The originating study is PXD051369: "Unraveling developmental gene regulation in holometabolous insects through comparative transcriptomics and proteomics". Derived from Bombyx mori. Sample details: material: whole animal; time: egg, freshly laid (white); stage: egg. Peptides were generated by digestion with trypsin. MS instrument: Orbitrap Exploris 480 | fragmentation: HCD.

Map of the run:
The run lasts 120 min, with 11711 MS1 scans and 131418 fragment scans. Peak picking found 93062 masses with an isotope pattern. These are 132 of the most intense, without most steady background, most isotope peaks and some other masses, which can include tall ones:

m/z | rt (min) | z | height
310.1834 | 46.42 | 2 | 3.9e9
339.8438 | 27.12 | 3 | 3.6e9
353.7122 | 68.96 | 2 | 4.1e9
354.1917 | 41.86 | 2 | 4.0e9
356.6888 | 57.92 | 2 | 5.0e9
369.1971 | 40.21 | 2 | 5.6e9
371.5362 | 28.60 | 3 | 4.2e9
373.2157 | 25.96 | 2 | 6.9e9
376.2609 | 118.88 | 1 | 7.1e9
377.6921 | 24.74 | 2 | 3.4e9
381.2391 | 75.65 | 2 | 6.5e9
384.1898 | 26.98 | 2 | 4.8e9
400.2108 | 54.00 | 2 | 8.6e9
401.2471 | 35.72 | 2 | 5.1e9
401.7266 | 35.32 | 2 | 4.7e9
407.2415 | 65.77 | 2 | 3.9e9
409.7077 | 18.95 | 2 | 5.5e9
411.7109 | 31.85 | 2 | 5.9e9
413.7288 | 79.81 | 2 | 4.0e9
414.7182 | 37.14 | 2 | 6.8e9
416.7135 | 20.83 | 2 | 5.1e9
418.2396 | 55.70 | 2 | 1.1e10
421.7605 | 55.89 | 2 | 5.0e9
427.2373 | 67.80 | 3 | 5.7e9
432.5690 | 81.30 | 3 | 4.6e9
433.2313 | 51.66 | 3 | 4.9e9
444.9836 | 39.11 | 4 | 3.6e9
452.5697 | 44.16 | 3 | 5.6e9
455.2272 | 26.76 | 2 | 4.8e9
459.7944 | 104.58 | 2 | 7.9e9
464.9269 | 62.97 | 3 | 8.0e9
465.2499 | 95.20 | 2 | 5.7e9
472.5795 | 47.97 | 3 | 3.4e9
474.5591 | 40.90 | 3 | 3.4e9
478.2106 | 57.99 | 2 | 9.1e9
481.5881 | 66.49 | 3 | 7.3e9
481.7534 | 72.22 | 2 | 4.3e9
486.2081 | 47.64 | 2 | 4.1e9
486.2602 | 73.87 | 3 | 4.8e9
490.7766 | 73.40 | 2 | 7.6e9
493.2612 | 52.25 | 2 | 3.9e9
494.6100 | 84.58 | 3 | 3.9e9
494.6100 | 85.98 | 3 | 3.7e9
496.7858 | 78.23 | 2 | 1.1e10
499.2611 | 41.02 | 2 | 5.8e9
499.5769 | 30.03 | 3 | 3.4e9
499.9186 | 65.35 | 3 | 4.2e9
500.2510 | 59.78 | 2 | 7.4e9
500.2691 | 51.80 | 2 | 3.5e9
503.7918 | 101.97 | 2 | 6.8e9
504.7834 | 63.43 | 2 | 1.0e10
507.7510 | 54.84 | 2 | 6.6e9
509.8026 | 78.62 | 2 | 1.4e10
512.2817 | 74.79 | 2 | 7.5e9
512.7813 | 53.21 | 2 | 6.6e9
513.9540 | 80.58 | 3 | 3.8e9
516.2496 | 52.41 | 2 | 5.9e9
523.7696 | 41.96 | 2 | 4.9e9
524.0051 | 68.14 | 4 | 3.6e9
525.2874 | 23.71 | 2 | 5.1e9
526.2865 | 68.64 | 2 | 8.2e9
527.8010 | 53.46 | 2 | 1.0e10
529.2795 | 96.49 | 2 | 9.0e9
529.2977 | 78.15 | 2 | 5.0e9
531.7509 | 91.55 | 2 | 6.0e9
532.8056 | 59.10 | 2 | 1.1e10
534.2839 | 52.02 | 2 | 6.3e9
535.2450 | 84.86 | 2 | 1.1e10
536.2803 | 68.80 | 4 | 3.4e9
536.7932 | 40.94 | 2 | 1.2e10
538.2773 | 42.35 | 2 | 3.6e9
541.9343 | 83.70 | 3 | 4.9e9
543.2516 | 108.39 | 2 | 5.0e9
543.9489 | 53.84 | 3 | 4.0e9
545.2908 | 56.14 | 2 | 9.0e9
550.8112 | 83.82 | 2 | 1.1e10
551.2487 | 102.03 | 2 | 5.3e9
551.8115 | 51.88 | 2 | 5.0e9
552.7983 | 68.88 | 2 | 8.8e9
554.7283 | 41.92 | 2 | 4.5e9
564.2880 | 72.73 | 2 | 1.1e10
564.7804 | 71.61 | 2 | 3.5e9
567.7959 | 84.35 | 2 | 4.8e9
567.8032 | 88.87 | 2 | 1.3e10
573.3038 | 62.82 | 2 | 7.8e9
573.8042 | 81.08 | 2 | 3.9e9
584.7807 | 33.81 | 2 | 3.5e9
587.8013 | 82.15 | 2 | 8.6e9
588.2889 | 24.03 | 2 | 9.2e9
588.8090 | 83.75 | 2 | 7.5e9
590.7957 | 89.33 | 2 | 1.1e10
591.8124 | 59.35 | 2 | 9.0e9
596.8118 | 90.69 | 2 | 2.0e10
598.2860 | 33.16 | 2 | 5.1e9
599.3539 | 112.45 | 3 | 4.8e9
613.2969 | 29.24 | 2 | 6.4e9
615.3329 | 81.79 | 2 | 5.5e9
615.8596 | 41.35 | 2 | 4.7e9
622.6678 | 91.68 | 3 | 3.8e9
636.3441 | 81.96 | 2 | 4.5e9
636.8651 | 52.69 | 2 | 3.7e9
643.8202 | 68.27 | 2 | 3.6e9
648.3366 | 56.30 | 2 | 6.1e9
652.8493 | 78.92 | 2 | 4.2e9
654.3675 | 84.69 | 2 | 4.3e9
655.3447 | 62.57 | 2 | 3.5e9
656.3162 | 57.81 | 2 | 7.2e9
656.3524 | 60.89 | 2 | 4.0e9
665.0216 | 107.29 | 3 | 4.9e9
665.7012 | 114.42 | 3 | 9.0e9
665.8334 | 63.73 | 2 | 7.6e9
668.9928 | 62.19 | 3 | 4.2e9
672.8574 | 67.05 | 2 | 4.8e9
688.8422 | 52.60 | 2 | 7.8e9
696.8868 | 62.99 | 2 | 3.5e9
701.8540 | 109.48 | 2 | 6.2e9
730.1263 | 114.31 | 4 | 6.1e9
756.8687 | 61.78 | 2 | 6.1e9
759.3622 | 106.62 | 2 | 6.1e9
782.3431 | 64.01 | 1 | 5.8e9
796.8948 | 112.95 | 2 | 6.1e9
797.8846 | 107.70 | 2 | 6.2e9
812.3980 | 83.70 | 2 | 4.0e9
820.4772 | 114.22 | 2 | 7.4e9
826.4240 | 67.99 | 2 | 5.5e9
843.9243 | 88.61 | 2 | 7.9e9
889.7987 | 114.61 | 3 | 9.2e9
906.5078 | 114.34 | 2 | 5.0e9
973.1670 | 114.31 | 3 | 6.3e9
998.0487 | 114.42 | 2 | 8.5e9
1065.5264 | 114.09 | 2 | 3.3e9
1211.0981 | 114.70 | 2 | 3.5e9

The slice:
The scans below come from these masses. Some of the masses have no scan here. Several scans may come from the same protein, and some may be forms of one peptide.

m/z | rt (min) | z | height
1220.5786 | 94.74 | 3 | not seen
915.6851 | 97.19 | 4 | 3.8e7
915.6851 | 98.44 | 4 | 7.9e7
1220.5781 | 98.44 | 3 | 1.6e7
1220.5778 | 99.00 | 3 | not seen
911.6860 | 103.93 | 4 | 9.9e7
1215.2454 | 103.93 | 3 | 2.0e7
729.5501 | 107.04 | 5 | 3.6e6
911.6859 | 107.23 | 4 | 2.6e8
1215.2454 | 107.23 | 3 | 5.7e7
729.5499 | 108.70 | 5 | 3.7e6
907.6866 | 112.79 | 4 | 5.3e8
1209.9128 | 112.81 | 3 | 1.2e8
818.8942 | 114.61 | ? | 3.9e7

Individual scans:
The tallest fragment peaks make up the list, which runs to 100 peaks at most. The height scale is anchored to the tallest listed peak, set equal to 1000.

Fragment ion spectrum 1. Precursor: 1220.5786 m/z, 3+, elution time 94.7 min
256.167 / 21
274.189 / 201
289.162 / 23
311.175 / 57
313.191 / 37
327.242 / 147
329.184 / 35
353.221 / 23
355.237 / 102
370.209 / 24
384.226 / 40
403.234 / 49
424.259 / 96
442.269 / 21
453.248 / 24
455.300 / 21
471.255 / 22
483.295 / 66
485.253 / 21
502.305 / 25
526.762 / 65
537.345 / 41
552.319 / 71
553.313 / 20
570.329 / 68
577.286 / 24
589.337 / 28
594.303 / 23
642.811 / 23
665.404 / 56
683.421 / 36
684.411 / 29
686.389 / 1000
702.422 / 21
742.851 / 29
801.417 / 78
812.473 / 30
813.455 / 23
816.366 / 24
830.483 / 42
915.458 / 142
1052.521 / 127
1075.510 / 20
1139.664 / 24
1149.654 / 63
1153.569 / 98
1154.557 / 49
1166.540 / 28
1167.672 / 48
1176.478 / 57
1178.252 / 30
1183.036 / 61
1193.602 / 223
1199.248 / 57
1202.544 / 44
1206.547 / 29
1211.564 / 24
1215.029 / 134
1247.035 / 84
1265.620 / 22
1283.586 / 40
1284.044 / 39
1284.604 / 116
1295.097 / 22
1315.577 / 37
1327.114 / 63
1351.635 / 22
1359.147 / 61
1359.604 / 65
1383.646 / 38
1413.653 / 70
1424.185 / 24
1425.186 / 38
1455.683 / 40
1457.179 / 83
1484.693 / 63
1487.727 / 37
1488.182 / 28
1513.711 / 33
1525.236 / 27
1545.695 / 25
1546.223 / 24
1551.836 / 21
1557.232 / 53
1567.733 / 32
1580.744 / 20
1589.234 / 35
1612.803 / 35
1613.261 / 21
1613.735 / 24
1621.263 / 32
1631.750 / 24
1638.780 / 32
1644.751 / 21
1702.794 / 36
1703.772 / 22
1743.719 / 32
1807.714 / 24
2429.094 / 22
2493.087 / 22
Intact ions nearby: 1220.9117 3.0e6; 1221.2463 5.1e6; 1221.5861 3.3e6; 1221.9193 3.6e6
Proposed peptides:
1. VAAIQSIFISHPTGEMM(ox)QAM(ox)AEMTHNDPSVEVR, toss-up, 50%
2. VAAIQSIFISHPTGEM(ox)MQAM(ox)AEMTHNDPSVEVR, toss-up, 45%
The doubt is over which residue is modified.
Protein: Vitellogenin (VG, Q27309)
Explained peaks (first sequence): 274.189 is y2 +VR, 403.234 is y3 +E, 502.305 is y4 +V, 589.337 is y5 +S, 686.389 is y6 +P, 801.417 is y7 +D, 915.458 is y8 +N, 1052.521 is y9 +H, 526.762 is y9++, 1153.569 is y10 +T, 577.286 is y10++, 1284.604 is y11 +M, 642.811 is y11++, 1413.653 is y12 +E, 1484.693 is y13 +A, 742.851 is y13++, 1631.750 is y14 +M(ox), 816.366 is y14++, 1702.794 is y15 +A, 2493.087 is y22, 1247.035 is y22++, 1315.577 is y23++ +H, 1545.695 is y27++, 1589.234 is y28++ +S, 355.237 is b4, 483.295 is b5 +Q, 570.329 is b6 +S, 683.421 is b7 +I, 830.483 is b8 +F, 1167.672 is b11 +ISH, 1551.836 is b15, 1567.733 is y14-CH4SO, 1613.735 is y14-H2O, 1513.711 is y27-CH4SO++, 1557.232 is y28-CH4SO++, 1644.751 is y29-NH3++, 552.319 is b6-H2O, 553.313 is b6-NH3, 665.404 is b7-H2O, 812.473 is b8-H2O, 813.455 is b8-NH3, 1149.654 is b11-H2O, 327.242 is a4, 455.300 is a5, 1139.664 is a11, 1199.248 is precursor-CH4SO+++, 256.167 is int. AAI, 311.175 is int. IQS-H2O, 313.191 is int. AIQ, 329.184 is int. IQS, 384.226 is int. AAIQ, 442.269 is int. IQSI, 485.253 is int. FISH

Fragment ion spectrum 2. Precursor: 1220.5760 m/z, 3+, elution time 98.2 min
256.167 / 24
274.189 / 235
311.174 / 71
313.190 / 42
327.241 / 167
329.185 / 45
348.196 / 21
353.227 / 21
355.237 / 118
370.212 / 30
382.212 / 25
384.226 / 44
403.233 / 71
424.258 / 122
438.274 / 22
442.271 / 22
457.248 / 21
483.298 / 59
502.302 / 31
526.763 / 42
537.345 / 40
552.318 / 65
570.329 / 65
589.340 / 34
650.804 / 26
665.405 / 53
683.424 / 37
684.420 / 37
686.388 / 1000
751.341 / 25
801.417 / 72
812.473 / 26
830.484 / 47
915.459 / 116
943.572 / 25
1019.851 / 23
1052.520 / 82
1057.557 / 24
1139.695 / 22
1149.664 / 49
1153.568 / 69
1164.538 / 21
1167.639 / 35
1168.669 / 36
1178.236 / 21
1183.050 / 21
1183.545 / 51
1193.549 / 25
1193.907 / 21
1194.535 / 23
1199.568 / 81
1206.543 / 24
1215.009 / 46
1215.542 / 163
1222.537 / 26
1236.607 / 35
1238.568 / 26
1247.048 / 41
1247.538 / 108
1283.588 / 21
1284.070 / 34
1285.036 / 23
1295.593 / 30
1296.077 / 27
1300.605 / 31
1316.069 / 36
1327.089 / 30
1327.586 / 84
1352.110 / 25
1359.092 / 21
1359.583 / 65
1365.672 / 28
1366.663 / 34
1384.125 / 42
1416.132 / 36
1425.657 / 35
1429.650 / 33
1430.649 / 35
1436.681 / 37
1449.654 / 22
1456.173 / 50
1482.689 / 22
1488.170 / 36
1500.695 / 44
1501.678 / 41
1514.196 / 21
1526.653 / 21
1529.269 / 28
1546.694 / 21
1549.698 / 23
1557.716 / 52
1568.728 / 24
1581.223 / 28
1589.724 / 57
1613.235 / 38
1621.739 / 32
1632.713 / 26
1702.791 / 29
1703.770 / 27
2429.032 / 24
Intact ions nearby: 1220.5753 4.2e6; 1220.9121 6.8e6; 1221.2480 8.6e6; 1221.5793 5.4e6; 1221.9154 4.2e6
Proposed peptides:
1. VAAIQSIFISHPTGEMM(ox)QAMAEM(ox)THNDPSVEVR, toss-up, 45%
2. VAAIQSIFISHPTGEM(ox)MQAMAEM(ox)THNDPSVEVR, toss-up, 45%
3. VAAIQSIFISHPTGEMMQAM(ox)AEM(ox)THNDPSVEVR, long shot, 10%
The doubt is over which residue is modified.
Protein: Vitellogenin (VG, Q27309)
Explained peaks (first sequence): 274.189 is y2 +VR, 403.233 is y3 +E, 502.302 is y4 +V, 589.340 is y5 +S, 686.388 is y6 +P, 801.417 is y7 +D, 915.459 is y8 +N, 1052.520 is y9 +H, 526.763 is y9++, 1153.568 is y10 +T, 1300.605 is y11 +M(ox), 650.804 is y11++, 1429.650 is y12 +E, 1500.695 is y13 +A, 1247.048 is y22++, 1359.092 is y24++ +SH, 355.237 is b4, 483.298 is b5 +Q, 570.329 is b6 +S, 830.484 is b8 +IF, 943.572 is b9 +I, 1236.607 is y11-CH4SO, 1283.588 is y11-NH3, 1436.681 is y13-CH4SO, 1482.689 is y13-H2O, 1327.089 is y24-CH4SO++, 552.318 is b6-H2O, 665.405 is b7-H2O, 812.473 is b8-H2O, 1295.593 is b24-H2O++, 327.241 is a4, 256.167 is int. AAI, 311.174 is int. IQS-H2O, 313.190 is int. AIQ, 329.185 is int. IQS, 348.196 is int. SIF, 384.226 is int. AAIQ, 442.271 is int. IQSI, 1327.586 is y24-CH4SO++ isotope, 1359.583 is y24++ isotope, 1430.649 is y12 isotope

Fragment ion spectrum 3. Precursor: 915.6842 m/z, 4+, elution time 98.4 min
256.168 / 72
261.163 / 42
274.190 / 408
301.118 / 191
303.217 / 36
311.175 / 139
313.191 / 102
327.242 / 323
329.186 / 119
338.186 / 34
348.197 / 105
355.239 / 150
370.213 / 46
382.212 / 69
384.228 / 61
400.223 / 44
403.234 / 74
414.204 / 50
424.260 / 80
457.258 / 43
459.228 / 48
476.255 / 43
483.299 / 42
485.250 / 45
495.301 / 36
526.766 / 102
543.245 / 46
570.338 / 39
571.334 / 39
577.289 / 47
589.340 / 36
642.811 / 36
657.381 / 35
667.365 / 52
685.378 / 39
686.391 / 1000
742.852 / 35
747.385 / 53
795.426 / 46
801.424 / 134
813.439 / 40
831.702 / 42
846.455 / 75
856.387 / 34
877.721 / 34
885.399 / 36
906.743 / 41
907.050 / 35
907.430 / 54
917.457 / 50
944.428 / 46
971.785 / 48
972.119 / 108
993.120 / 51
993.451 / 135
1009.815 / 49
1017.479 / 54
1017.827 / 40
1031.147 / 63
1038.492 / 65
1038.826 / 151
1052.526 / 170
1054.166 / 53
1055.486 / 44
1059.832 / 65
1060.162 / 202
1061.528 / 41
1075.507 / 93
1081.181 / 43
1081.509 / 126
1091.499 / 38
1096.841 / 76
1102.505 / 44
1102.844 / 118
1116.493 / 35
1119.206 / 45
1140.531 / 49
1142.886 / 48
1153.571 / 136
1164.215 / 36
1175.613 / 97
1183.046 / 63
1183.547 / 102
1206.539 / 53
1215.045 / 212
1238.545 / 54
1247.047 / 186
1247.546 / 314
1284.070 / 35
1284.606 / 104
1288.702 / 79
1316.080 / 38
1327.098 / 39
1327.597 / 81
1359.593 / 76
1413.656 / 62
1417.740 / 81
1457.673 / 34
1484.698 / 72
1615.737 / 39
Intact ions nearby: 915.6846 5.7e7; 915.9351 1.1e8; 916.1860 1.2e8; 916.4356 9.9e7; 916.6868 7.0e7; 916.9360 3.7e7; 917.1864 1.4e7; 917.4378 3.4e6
Proposed peptides:
1. VAAIQSIFISHPTGEM(ox)M(ox)QAMAEMTHNDPSVEVR, likely, 65%
2. VAAIQSIFISHPTGEMM(ox)QAM(ox)AEMTHNDPSVEVR, long shot, 10%
3. VAAIQSIFISHPTGEM(ox)MQAM(ox)AEMTHNDPSVEVR, long shot, 10%
The doubt is over which residue is modified.
Protein: Vitellogenin (VG, Q27309)
Explained peaks (first sequence): 274.190 is y2 +VR, 403.234 is y3 +E, 589.340 is y5 +SV, 686.391 is y6 +P, 801.424 is y7 +D, 1052.526 is y9 +HN, 526.766 is y9++, 1153.571 is y10 +T, 577.289 is y10++, 1284.606 is y11 +M, 642.811 is y11++, 1413.656 is y12 +E, 1484.698 is y13 +A, 742.852 is y13++, 1615.737 is y14 +M, 1247.047 is y22++, 831.702 is y22+++, 993.120 is y26+++, 1102.505 is y29+++ +QSI, 355.239 is b4, 483.299 is b5 +Q, 570.338 is b6 +S, 1215.045 is y22-CH4SO++, 327.242 is a4, 256.168 is int. AAI, 311.175 is int. IQS-H2O, 313.191 is int. AIQ, 329.186 is int. IQS, 338.186 is int. ISH, 348.197 is int. SIF, 384.228 is int. AAIQ, 400.223 is int. AIQS, 476.255 is int. QSIF, 993.451 is y26+++ isotope, 1102.844 is y29+++ isotope, 1247.546 is y22++ isotope

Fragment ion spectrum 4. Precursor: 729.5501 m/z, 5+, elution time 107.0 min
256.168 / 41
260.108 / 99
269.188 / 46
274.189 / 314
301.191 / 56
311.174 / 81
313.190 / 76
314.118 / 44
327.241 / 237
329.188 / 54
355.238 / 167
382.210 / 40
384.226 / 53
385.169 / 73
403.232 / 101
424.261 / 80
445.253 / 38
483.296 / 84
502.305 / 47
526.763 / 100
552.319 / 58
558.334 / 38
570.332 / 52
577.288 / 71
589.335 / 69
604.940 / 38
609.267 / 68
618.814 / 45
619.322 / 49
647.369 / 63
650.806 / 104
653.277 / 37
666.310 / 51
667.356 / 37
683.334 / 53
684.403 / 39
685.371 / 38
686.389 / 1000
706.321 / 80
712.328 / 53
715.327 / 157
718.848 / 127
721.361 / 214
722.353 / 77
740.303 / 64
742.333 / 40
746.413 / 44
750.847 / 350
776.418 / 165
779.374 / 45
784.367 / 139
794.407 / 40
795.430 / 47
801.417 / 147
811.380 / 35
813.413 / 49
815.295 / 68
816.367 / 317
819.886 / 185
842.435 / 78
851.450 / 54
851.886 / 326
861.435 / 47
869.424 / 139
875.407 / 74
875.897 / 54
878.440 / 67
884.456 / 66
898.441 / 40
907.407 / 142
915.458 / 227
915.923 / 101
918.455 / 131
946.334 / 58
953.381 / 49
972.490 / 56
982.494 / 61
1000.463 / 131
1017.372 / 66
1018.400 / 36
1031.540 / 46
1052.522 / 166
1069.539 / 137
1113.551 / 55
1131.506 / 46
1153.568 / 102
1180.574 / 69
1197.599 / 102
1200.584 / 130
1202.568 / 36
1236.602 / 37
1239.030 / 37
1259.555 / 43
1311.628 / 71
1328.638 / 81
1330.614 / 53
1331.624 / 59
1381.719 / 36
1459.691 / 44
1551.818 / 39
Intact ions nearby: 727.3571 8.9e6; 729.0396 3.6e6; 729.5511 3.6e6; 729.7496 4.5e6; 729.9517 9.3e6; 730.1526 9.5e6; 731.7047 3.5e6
Proposed peptides:
1. VAAIQSIFISHPTGEMMQAMAEM(ox)THNDPSVEVR, near certain, 98%
Protein: Vitellogenin (VG, Q27309)
Explained peaks: 274.189 is y2 +VR, 403.232 is y3 +E, 502.305 is y4 +V, 589.335 is y5 +S, 686.389 is y6 +P, 801.417 is y7 +D, 915.458 is y8 +N, 1052.522 is y9 +H, 526.763 is y9++, 1153.568 is y10 +T, 577.288 is y10++, 650.806 is y11++ +M(ox), 715.327 is y12++ +E, 750.847 is y13++ +A, 816.367 is y14++ +M, 851.886 is y15++ +A, 915.923 is y16++ +Q, 355.238 is b4, 483.296 is b5 +Q, 570.332 is b6 +S, 1551.818 is b15, 776.418 is b15++, 898.441 is y8-NH3, 1236.602 is y11-CH4SO, 706.321 is y12-H2O++, 718.848 is y13-CH4SO++, 742.333 is y13-NH3++, 784.367 is y14-CH4SO++, 819.886 is y15-CH4SO++, 907.407 is y16-NH3++, 552.319 is b6-H2O, 327.241 is a4, 256.168 is int. AAI, 260.108 is int. MQ, 313.190 is int. AIQ, 384.226 is int. AAIQ

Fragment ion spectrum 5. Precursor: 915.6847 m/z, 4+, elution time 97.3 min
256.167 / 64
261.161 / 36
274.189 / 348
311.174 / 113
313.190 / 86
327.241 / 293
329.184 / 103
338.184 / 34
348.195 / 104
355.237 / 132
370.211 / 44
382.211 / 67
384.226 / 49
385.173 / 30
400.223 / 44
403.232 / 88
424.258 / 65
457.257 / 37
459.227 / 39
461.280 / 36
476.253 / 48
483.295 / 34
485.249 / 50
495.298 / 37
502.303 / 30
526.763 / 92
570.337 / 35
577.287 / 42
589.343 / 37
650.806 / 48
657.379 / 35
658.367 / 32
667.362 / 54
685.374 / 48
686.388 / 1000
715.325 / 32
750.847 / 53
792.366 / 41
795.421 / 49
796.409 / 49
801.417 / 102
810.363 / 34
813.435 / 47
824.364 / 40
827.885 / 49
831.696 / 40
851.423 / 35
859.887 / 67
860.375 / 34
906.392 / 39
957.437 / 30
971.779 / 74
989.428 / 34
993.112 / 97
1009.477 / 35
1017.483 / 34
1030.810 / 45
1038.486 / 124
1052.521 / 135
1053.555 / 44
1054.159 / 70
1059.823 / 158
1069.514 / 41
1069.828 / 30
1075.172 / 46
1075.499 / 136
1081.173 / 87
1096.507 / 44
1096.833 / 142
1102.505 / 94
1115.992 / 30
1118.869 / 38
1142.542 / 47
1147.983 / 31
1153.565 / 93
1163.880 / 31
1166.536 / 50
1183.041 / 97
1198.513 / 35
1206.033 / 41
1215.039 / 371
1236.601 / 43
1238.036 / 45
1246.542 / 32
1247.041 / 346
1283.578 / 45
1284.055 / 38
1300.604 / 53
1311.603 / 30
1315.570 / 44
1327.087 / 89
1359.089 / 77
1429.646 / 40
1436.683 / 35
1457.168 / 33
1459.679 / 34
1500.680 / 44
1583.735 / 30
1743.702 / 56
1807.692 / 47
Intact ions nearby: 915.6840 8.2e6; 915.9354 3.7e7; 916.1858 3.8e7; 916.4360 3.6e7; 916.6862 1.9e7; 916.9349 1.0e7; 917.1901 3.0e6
Against scan 4, the neutral mass is about 16.00 Da heavier. The peaks in common include scan 4's y7, y9, y9++, y10, y10++, y11++, y12++ and y13++. Moved by the same mass, divided by the ion's charge: scan 4's y14++ to 824.364, y15++ to 859.887.
Proposed peptides:
1. VAAIQSIFISHPTGEMMQAM(ox)AEM(ox)THNDPSVEVR, very likely, 95%
Protein: Vitellogenin (VG, Q27309)
Explained peaks: 274.189 is y2 +VR, 403.232 is y3 +E, 502.303 is y4 +V, 686.388 is y6 +PS, 801.417 is y7 +D, 1052.521 is y9 +HN, 526.763 is y9++, 1153.565 is y10 +T, 577.287 is y10++, 1300.604 is y11 +M(ox), 650.806 is y11++, 1429.646 is y12 +E, 715.325 is y12++, 1500.680 is y13 +A, 750.847 is y13++, 824.364 is y14++ +M(ox), 859.887 is y15++ +A, 989.428 is y17++ +MQ, 1147.983 is y20++ +GEM, 1198.513 is y21++ +T, 1247.041 is y22++ +P, 831.696 is y22+++, 1315.570 is y23++ +H, 1359.089 is y24++ +S, 906.392 is y24+++, 993.112 is y26+++ +FI, 1030.810 is y27+++ +I, 1059.823 is y28+++ +S, 1102.505 is y29+++ +Q, 1163.880 is y31+++ +AI, 355.237 is b4, 483.295 is b5 +Q, 1236.601 is y11-CH4SO, 1283.578 is y11-NH3, 1436.683 is y13-CH4SO, 792.366 is y14-CH4SO++, 827.885 is y15-CH4SO++, 957.437 is y17-CH4SO++, 1115.992 is y20-CH4SO++, 1215.039 is y22-CH4SO++, 1238.036 is y22-H2O++, 1327.087 is y24-CH4SO++, 327.241 is a4, 256.167 is int. AAI, 261.161 is int. IF, 311.174 is int. IQS-H2O, 313.190 is int. AIQ, 329.184 is int. IQS, 338.184 is int. ISH, 348.195 is int. SIF, 384.226 is int. AAIQ, 385.173 is int. PTGE, 400.223 is int. AIQS, 461.280 is int. SIFI, 476.253 is int. QSIF

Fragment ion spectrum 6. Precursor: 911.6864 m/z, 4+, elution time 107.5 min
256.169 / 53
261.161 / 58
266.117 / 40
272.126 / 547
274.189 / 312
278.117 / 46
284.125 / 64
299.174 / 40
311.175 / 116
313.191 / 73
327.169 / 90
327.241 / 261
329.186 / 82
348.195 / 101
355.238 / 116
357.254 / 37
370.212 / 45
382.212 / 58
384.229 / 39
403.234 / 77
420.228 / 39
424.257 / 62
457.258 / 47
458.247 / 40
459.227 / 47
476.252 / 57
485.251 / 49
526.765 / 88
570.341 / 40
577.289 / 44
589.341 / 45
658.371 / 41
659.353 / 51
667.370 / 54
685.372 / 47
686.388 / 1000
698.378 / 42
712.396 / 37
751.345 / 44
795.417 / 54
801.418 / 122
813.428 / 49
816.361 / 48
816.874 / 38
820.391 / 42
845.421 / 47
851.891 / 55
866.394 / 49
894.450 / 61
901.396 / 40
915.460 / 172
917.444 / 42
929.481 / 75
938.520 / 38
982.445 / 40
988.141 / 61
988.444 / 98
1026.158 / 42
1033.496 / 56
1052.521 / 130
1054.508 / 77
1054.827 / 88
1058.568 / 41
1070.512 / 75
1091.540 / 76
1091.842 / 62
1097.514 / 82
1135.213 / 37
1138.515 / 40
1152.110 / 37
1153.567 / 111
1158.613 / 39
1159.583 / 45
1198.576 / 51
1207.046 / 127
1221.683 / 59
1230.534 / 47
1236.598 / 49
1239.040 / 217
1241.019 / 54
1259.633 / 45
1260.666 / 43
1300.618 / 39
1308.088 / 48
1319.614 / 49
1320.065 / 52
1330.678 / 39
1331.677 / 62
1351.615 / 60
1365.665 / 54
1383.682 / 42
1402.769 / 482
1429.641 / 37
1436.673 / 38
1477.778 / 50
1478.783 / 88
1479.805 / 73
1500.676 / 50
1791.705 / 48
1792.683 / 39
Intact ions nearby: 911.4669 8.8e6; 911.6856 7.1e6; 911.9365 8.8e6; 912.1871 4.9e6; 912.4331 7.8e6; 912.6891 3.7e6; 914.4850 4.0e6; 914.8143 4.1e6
Same neutral mass as scan 4, in a different charge state and at about the same time. Recurring here: scan 4's y7, y8, y9, y9++, y10, y10++, y14++ and y15++.
Proposed peptides:
1. VAAIQSIFISHPTGEMMQAMAEM(ox)THNDPSVEVR, very likely, 85%
Protein: Vitellogenin (VG, Q27309)
Explained peaks: 274.189 is y2 +VR, 403.234 is y3 +E, 589.341 is y5 +SV, 686.388 is y6 +P, 801.418 is y7 +D, 915.460 is y8 +N, 1052.521 is y9 +H, 526.765 is y9++, 1153.567 is y10 +T, 577.289 is y10++, 1300.618 is y11 +M(ox), 1429.641 is y12 +E, 1500.676 is y13 +A, 816.361 is y14++ +M, 851.891 is y15++ +A, 1239.040 is y22++, 355.238 is b4, 1207.046 is y22-CH4SO++, 1230.534 is y22-NH3++, 327.241 is a4, 256.169 is int. AAI, 311.175 is int. IQS-H2O, 313.191 is int. AIQ, 329.186 is int. IQS, 348.195 is int. SIF, 384.229 is int. AAIQ, 476.252 is int. QSIF, 485.251 is int. FISH

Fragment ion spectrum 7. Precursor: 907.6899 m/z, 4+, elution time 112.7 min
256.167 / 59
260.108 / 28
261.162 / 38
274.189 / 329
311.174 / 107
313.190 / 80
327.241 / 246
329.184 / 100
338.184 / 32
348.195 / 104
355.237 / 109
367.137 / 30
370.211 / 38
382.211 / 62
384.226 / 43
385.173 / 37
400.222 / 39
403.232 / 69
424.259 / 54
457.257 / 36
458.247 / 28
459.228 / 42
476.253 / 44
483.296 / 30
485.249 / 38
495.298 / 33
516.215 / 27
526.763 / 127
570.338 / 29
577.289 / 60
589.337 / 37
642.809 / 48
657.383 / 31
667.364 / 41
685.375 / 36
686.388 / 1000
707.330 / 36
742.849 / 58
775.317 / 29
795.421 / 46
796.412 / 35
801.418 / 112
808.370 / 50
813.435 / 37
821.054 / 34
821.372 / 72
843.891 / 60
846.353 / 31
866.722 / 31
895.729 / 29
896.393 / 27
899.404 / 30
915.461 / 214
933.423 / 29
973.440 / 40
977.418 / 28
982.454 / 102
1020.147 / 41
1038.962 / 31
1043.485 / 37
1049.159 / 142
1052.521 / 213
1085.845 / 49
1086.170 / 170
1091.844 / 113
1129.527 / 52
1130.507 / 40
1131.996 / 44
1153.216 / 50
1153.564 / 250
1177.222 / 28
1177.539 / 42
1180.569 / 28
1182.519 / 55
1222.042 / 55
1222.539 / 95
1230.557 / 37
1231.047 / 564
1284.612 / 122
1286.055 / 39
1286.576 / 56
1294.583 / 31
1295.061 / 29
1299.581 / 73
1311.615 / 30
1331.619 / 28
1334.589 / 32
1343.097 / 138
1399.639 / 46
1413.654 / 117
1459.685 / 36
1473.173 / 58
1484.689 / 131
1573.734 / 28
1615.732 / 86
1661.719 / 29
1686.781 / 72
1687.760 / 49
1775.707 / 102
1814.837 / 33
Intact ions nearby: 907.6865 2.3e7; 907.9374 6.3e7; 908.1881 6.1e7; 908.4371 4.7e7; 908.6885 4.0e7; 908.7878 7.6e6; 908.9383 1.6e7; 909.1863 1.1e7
Against scan 4, the neutral mass is about 15.98 Da lighter. Shared peaks include scan 4's y5, y6, y7, y8, y9, y9++, y10 and y10++. Shifted by that mass, divided by the ion's charge: scan 4's y11++ to 642.809, y12++ to 707.330, y13++ to 742.849, y14++ to 808.370, y15++ to 843.891.
Proposed peptides:
1. VAAIQSIFISHPTGEMMQAMAEMTHNDPSVEVR, near certain, 99%
Protein: Vitellogenin (VG, Q27309)
Explained peaks: 274.189 is y2 +VR, 403.232 is y3 +E, 589.337 is y5 +SV, 686.388 is y6 +P, 801.418 is y7 +D, 915.461 is y8 +N, 1052.521 is y9 +H, 526.763 is y9++, 1153.564 is y10 +T, 577.289 is y10++, 1284.612 is y11 +M, 642.809 is y11++, 1413.654 is y12 +E, 707.330 is y12++, 1484.689 is y13 +A, 742.849 is y13++, 1615.732 is y14 +M, 808.370 is y14++, 1686.781 is y15 +A, 843.891 is y15++, 1814.837 is y16 +Q, 973.440 is y17++ +M, 1038.962 is y18++ +M, 1131.996 is y20++ +GE, 1182.519 is y21++ +T, 1231.047 is y22++ +P, 1299.581 is y23++ +H, 866.722 is y23+++, 1343.097 is y24++ +S, 895.729 is y24+++, 1399.639 is y25++ +I, 933.423 is y25+++, 1473.173 is y26++ +F, 982.454 is y26+++, 1020.147 is y27+++ +I, 1049.159 is y28+++ +S, 1091.844 is y29+++ +Q, 1129.527 is y30+++ +I, 1153.216 is y31+++ +A, 355.237 is b4, 483.296 is b5 +Q, 899.404 is y16-NH3++, 1222.042 is y22-H2O++, 1222.539 is y22-NH3++, 1334.589 is y24-NH3++, 327.241 is a4, 256.167 is int. AAI, 260.108 is int. MQ, 261.162 is int. IF, 311.174 is int. IQS-H2O, 313.190 is int. AIQ, 329.184 is int. IQS, 338.184 is int. ISH, 348.195 is int. SIF, 367.137 is int. HND, 384.226 is int. AAIQ, 385.173 is int. PTGE, 400.222 is int. AIQS, 476.253 is int. QSIF, 516.215 is int. PTGEM

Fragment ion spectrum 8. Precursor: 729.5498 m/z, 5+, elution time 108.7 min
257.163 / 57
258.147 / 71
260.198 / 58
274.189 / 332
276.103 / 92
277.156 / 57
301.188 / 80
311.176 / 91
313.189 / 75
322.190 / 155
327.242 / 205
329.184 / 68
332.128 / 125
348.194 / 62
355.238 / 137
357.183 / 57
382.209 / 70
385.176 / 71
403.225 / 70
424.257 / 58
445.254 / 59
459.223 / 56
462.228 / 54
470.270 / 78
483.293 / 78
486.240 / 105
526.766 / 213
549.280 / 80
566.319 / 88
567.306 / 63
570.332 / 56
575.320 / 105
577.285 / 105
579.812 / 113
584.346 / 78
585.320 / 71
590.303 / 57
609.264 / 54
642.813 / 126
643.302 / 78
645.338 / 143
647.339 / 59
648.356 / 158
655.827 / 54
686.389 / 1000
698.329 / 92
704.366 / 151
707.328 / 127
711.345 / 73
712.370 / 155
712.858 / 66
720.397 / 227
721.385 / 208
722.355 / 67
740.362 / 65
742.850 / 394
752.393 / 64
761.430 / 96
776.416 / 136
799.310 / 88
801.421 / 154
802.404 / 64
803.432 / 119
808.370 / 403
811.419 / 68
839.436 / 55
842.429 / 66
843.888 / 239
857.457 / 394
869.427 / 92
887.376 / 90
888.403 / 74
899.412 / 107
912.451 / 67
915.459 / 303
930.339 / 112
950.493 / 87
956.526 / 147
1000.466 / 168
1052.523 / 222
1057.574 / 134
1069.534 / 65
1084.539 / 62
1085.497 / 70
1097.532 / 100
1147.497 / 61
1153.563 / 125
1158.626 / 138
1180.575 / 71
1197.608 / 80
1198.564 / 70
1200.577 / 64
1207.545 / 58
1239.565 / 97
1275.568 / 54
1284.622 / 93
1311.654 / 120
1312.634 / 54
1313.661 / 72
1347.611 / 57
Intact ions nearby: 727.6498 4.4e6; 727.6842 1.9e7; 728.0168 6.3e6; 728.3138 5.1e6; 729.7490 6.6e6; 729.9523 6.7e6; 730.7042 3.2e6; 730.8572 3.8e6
The same precursor as scan 4, but 2 min later. A modification may sit on another residue here, which would move the fragments between the two sites. Shared peaks include that scan's y3, y6, y7, y8, y9, y9++, y10 and y10++.
Proposed peptides:
1. VAAIQSIFISHPTGEM(ox)MQAMAEMTHNDPSVEVR, toss-up, 50%
2. VAAIQSIFISHPTGEMM(ox)QAMAEMTHNDPSVEVR, toss-up, 45%
The doubt is over which residue is modified.
Protein: Vitellogenin (VG, Q27309)
Explained peaks (first sequence): 274.189 is y2 +VR, 403.225 is y3 +E, 686.389 is y6 +PSV, 801.421 is y7 +D, 915.459 is y8 +N, 1052.523 is y9 +H, 526.766 is y9++, 1153.563 is y10 +T, 577.285 is y10++, 1284.622 is y11 +M, 642.813 is y11++, 707.328 is y12++ +E, 742.850 is y13++ +A, 808.370 is y14++ +M, 843.888 is y15++ +A, 355.238 is b4, 483.293 is b5 +Q, 570.332 is b6 +S, 584.346 is b11++, 776.416 is b15++, 1180.575 is b22++, 257.163 is y2-NH3, 698.329 is y12-H2O++, 899.412 is y16-NH3++, 575.320 is b11-H2O++, 327.242 is a4, 311.176 is int. IQS-H2O, 313.189 is int. AIQ, 329.184 is int. IQS, 332.128 is int. MAE, 348.194 is int. SIF, 385.176 is int. PTGE

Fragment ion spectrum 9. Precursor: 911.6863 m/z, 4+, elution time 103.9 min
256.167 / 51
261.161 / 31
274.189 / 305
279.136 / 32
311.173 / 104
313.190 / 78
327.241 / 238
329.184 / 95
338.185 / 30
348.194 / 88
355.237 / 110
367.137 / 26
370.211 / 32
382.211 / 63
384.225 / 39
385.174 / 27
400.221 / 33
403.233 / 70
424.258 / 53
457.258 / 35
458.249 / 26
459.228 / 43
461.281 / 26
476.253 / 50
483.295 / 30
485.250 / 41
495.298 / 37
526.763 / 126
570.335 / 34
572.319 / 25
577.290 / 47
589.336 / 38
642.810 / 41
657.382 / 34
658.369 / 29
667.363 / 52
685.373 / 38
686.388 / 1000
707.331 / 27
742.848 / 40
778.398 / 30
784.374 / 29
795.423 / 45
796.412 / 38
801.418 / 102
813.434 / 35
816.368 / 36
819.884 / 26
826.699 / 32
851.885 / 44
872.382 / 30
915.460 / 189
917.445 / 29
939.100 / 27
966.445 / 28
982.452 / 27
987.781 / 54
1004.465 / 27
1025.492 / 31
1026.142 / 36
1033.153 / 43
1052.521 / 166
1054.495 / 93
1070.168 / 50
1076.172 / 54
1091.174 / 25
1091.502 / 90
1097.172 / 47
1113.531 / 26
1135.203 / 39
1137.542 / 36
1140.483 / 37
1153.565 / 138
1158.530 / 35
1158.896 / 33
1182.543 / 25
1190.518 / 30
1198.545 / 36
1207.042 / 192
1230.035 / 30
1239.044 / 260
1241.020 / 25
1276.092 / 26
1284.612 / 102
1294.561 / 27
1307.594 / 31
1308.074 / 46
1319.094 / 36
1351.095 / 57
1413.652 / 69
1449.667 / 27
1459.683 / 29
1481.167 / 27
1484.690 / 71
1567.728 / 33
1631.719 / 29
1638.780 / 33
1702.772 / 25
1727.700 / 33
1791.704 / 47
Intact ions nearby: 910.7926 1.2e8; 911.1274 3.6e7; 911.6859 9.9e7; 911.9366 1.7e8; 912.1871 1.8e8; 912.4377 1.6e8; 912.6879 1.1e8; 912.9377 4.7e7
The same precursor as scan 6, but 4 min earlier. A modification may sit on another residue here, which would move the fragments between the two sites. Shared peaks include that scan's y8, y9, y9++, y10, y10++, y14++, y15++ and y22++.
Proposed peptides:
1. VAAIQSIFISHPTGEMMQAM(ox)AEMTHNDPSVEVR, near certain, 98%
Protein: Vitellogenin (VG, Q27309)
Explained peaks: 274.189 is y2 +VR, 403.233 is y3 +E, 589.336 is y5 +SV, 686.388 is y6 +P, 801.418 is y7 +D, 915.460 is y8 +N, 1052.521 is y9 +H, 526.763 is y9++, 1153.565 is y10 +T, 577.290 is y10++, 1284.612 is y11 +M, 642.810 is y11++, 1413.652 is y12 +E, 707.331 is y12++, 1484.690 is y13 +A, 742.848 is y13++, 1631.719 is y14 +M(ox), 816.368 is y14++, 1702.772 is y15 +A, 851.885 is y15++, 1190.518 is y21++, 1239.044 is y22++ +P, 1351.095 is y24++ +SH, 1481.167 is y26++ +FI, 987.781 is y26+++, 1054.495 is y28+++ +SI, 1097.172 is y29+++ +Q, 355.237 is b4, 483.295 is b5 +Q, 570.335 is b6 +S, 1567.728 is y14-CH4SO, 784.374 is y14-CH4SO++, 819.884 is y15-CH4SO++, 1207.042 is y22-CH4SO++, 1230.035 is y22-H2O++, 1319.094 is y24-CH4SO++, 327.241 is a4, 256.167 is int. AAI, 261.161 is int. IF, 311.173 is int. IQS-H2O, 313.190 is int. AIQ, 329.184 is int. IQS, 338.185 is int. ISH, 348.194 is int. SIF, 367.137 is int. HND, 384.225 is int. AAIQ, 385.174 is int. PTGE, 400.221 is int. AIQS, 461.281 is int. SIFI, 476.253 is int. QSIF

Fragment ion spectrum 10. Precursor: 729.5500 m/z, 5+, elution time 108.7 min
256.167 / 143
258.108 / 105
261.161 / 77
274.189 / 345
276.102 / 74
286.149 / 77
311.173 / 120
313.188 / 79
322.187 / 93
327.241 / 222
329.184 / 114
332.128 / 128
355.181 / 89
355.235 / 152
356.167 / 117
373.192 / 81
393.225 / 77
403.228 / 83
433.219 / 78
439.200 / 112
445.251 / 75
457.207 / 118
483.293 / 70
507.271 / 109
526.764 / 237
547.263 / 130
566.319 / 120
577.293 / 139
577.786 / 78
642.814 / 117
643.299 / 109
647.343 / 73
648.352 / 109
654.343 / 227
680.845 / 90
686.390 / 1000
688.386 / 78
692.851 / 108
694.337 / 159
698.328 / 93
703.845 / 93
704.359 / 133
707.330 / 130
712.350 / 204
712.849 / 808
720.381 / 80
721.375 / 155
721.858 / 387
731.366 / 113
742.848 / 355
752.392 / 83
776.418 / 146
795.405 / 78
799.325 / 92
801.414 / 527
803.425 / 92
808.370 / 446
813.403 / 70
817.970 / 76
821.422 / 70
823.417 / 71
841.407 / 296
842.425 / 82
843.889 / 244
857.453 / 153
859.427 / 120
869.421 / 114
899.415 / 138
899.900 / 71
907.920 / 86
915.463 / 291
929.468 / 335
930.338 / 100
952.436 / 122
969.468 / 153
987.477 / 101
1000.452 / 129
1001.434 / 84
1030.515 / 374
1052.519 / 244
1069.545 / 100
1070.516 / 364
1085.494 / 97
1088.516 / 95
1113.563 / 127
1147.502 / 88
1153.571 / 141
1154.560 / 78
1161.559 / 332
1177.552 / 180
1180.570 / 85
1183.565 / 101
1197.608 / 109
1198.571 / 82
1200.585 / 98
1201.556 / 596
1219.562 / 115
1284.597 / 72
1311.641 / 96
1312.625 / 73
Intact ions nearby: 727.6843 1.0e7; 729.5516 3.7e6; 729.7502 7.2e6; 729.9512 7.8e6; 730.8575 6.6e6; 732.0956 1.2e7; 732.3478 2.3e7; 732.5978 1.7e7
The same precursor as scan 4, but 2 min later. A modification may sit on another residue here, which would move the fragments between the two sites. Recurring here: scan 4's y3, y6, y7, y8, y9, y9++, y10 and y10++.
Proposed peptides:
1. VAAIQSIFISHPTGEMM(ox)QAMAEMTHNDPSVEVR, toss-up, 50%
2. VAAIQSIFISHPTGEM(ox)MQAMAEMTHNDPSVEVR, toss-up, 45%
The doubt is over which residue is modified.
Protein: Vitellogenin (VG, Q27309)
Explained peaks (first sequence): 274.189 is y2 +VR, 403.228 is y3 +E, 686.390 is y6 +PSV, 801.414 is y7 +D, 915.463 is y8 +N, 1052.519 is y9 +H, 526.764 is y9++, 1153.571 is y10 +T, 577.293 is y10++, 1284.597 is y11 +M, 642.814 is y11++, 707.330 is y12++ +E, 742.848 is y13++ +A, 808.370 is y14++ +M, 843.889 is y15++ +A, 907.920 is y16++ +Q, 355.235 is b4, 483.293 is b5 +Q, 776.418 is b15++, 1180.570 is b22++, 698.328 is y12-H2O++, 899.415 is y16-NH3++, 327.241 is a4, 256.167 is int. AAI, 311.173 is int. IQS-H2O, 313.188 is int. AIQ, 329.184 is int. IQS, 332.128 is int. MAE

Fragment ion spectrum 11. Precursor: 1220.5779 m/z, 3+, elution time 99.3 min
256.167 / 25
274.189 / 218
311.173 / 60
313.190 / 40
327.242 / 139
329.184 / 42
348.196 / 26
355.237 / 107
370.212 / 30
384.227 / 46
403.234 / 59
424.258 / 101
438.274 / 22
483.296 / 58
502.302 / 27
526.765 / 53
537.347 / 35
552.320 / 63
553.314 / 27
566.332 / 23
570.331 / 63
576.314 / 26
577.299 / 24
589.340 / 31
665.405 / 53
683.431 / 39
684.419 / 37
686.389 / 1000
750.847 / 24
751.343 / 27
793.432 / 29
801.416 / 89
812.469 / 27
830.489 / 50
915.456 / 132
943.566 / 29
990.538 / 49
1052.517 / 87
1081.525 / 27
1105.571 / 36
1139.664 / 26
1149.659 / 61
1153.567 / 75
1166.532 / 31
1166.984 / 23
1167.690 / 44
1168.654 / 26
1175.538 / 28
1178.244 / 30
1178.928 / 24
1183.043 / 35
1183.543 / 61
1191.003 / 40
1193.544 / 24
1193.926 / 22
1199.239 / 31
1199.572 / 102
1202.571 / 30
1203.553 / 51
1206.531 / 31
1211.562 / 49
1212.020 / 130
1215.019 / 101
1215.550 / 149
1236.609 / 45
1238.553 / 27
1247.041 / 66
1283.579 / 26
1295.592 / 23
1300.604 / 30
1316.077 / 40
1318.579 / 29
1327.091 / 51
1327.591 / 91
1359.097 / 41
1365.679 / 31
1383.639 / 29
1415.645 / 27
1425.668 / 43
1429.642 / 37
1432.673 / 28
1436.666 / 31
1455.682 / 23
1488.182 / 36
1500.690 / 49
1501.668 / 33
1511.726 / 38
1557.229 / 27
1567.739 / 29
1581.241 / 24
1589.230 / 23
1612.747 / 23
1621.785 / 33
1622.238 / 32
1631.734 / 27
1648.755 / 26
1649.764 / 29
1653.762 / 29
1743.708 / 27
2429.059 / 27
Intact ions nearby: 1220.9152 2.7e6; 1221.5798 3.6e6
Same neutral mass as scan 5, at another charge, but 2 min later. A modification may sit on another residue here, which would move the fragments between the two sites. Shared peaks include scan 5's y9++, y10, y11, y12, y13, y13++, y22++ and y24++.
Proposed peptides:
1. VAAIQSIFISHPTGEMM(ox)QAMAEM(ox)THNDPSVEVR, toss-up, 50%
2. VAAIQSIFISHPTGEM(ox)MQAMAEM(ox)THNDPSVEVR, toss-up, 45%
The doubt is over which residue is modified.
Protein: Vitellogenin (VG, Q27309)
Explained peaks (first sequence): 274.189 is y2 +VR, 403.234 is y3 +E, 502.302 is y4 +V, 589.340 is y5 +S, 686.389 is y6 +P, 801.416 is y7 +D, 915.456 is y8 +N, 1052.517 is y9 +H, 526.765 is y9++, 1153.567 is y10 +T, 1300.604 is y11 +M(ox), 1429.642 is y12 +E, 1500.690 is y13 +A, 750.847 is y13++, 1631.734 is y14 +M, 1247.041 is y22++, 1359.097 is y24++ +SH, 1415.645 is y25++ +I, 1589.230 is y28++ +SIF, 355.237 is b4, 483.296 is b5 +Q, 570.331 is b6 +S, 830.489 is b8 +IF, 943.566 is b9 +I, 1236.609 is y11-CH4SO, 1283.579 is y11-NH3, 1567.739 is y14-CH4SO, 2429.059 is y22-CH4SO, 1327.091 is y24-CH4SO++, 1383.639 is y25-CH4SO++, 1557.229 is y28-CH4SO++, 552.320 is b6-H2O, 665.405 is b7-H2O, 812.469 is b8-H2O, 1149.659 is b11-H2O, 1295.592 is b24-H2O++, 327.242 is a4, 256.167 is int. AAI, 311.173 is int. IQS-H2O, 313.190 is int. AIQ, 329.184 is int. IQS, 348.196 is int. SIF, 384.227 is int. AAIQ, 751.343 is y13++ isotope, 1327.591 is y24-CH4SO++ isotope

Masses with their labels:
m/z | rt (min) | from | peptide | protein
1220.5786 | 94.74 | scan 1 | VAAIQSIFISHPTGEMM(ox)QAM(ox)AEMTHNDPSVEVR (site uncertain) | VG
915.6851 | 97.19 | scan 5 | VAAIQSIFISHPTGEMMQAM(ox)AEM(ox)THNDPSVEVR | VG
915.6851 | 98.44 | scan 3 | VAAIQSIFISHPTGEM(ox)M(ox)QAMAEMTHNDPSVEVR (site uncertain) | VG
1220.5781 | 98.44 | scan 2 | VAAIQSIFISHPTGEMM(ox)QAMAEM(ox)THNDPSVEVR (site uncertain) | VG
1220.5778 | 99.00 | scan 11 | VAAIQSIFISHPTGEMM(ox)QAMAEM(ox)THNDPSVEVR (site uncertain) | VG
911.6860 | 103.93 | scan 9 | VAAIQSIFISHPTGEMMQAM(ox)AEMTHNDPSVEVR | VG
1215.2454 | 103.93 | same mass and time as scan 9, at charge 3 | VAAIQSIFISHPTGEMMQAM(ox)AEMTHNDPSVEVR | VG
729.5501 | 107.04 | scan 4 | VAAIQSIFISHPTGEMMQAMAEM(ox)THNDPSVEVR | VG
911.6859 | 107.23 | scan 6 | VAAIQSIFISHPTGEMMQAMAEM(ox)THNDPSVEVR | VG
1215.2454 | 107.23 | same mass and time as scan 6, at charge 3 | VAAIQSIFISHPTGEMMQAMAEM(ox)THNDPSVEVR | VG
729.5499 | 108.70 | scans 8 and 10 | VAAIQSIFISHPTGEMM(ox)QAMAEMTHNDPSVEVR (site uncertain) | VG
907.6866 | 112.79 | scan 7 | VAAIQSIFISHPTGEMMQAMAEMTHNDPSVEVR | VG
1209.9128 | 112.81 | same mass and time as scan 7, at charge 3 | VAAIQSIFISHPTGEMMQAMAEMTHNDPSVEVR | VG
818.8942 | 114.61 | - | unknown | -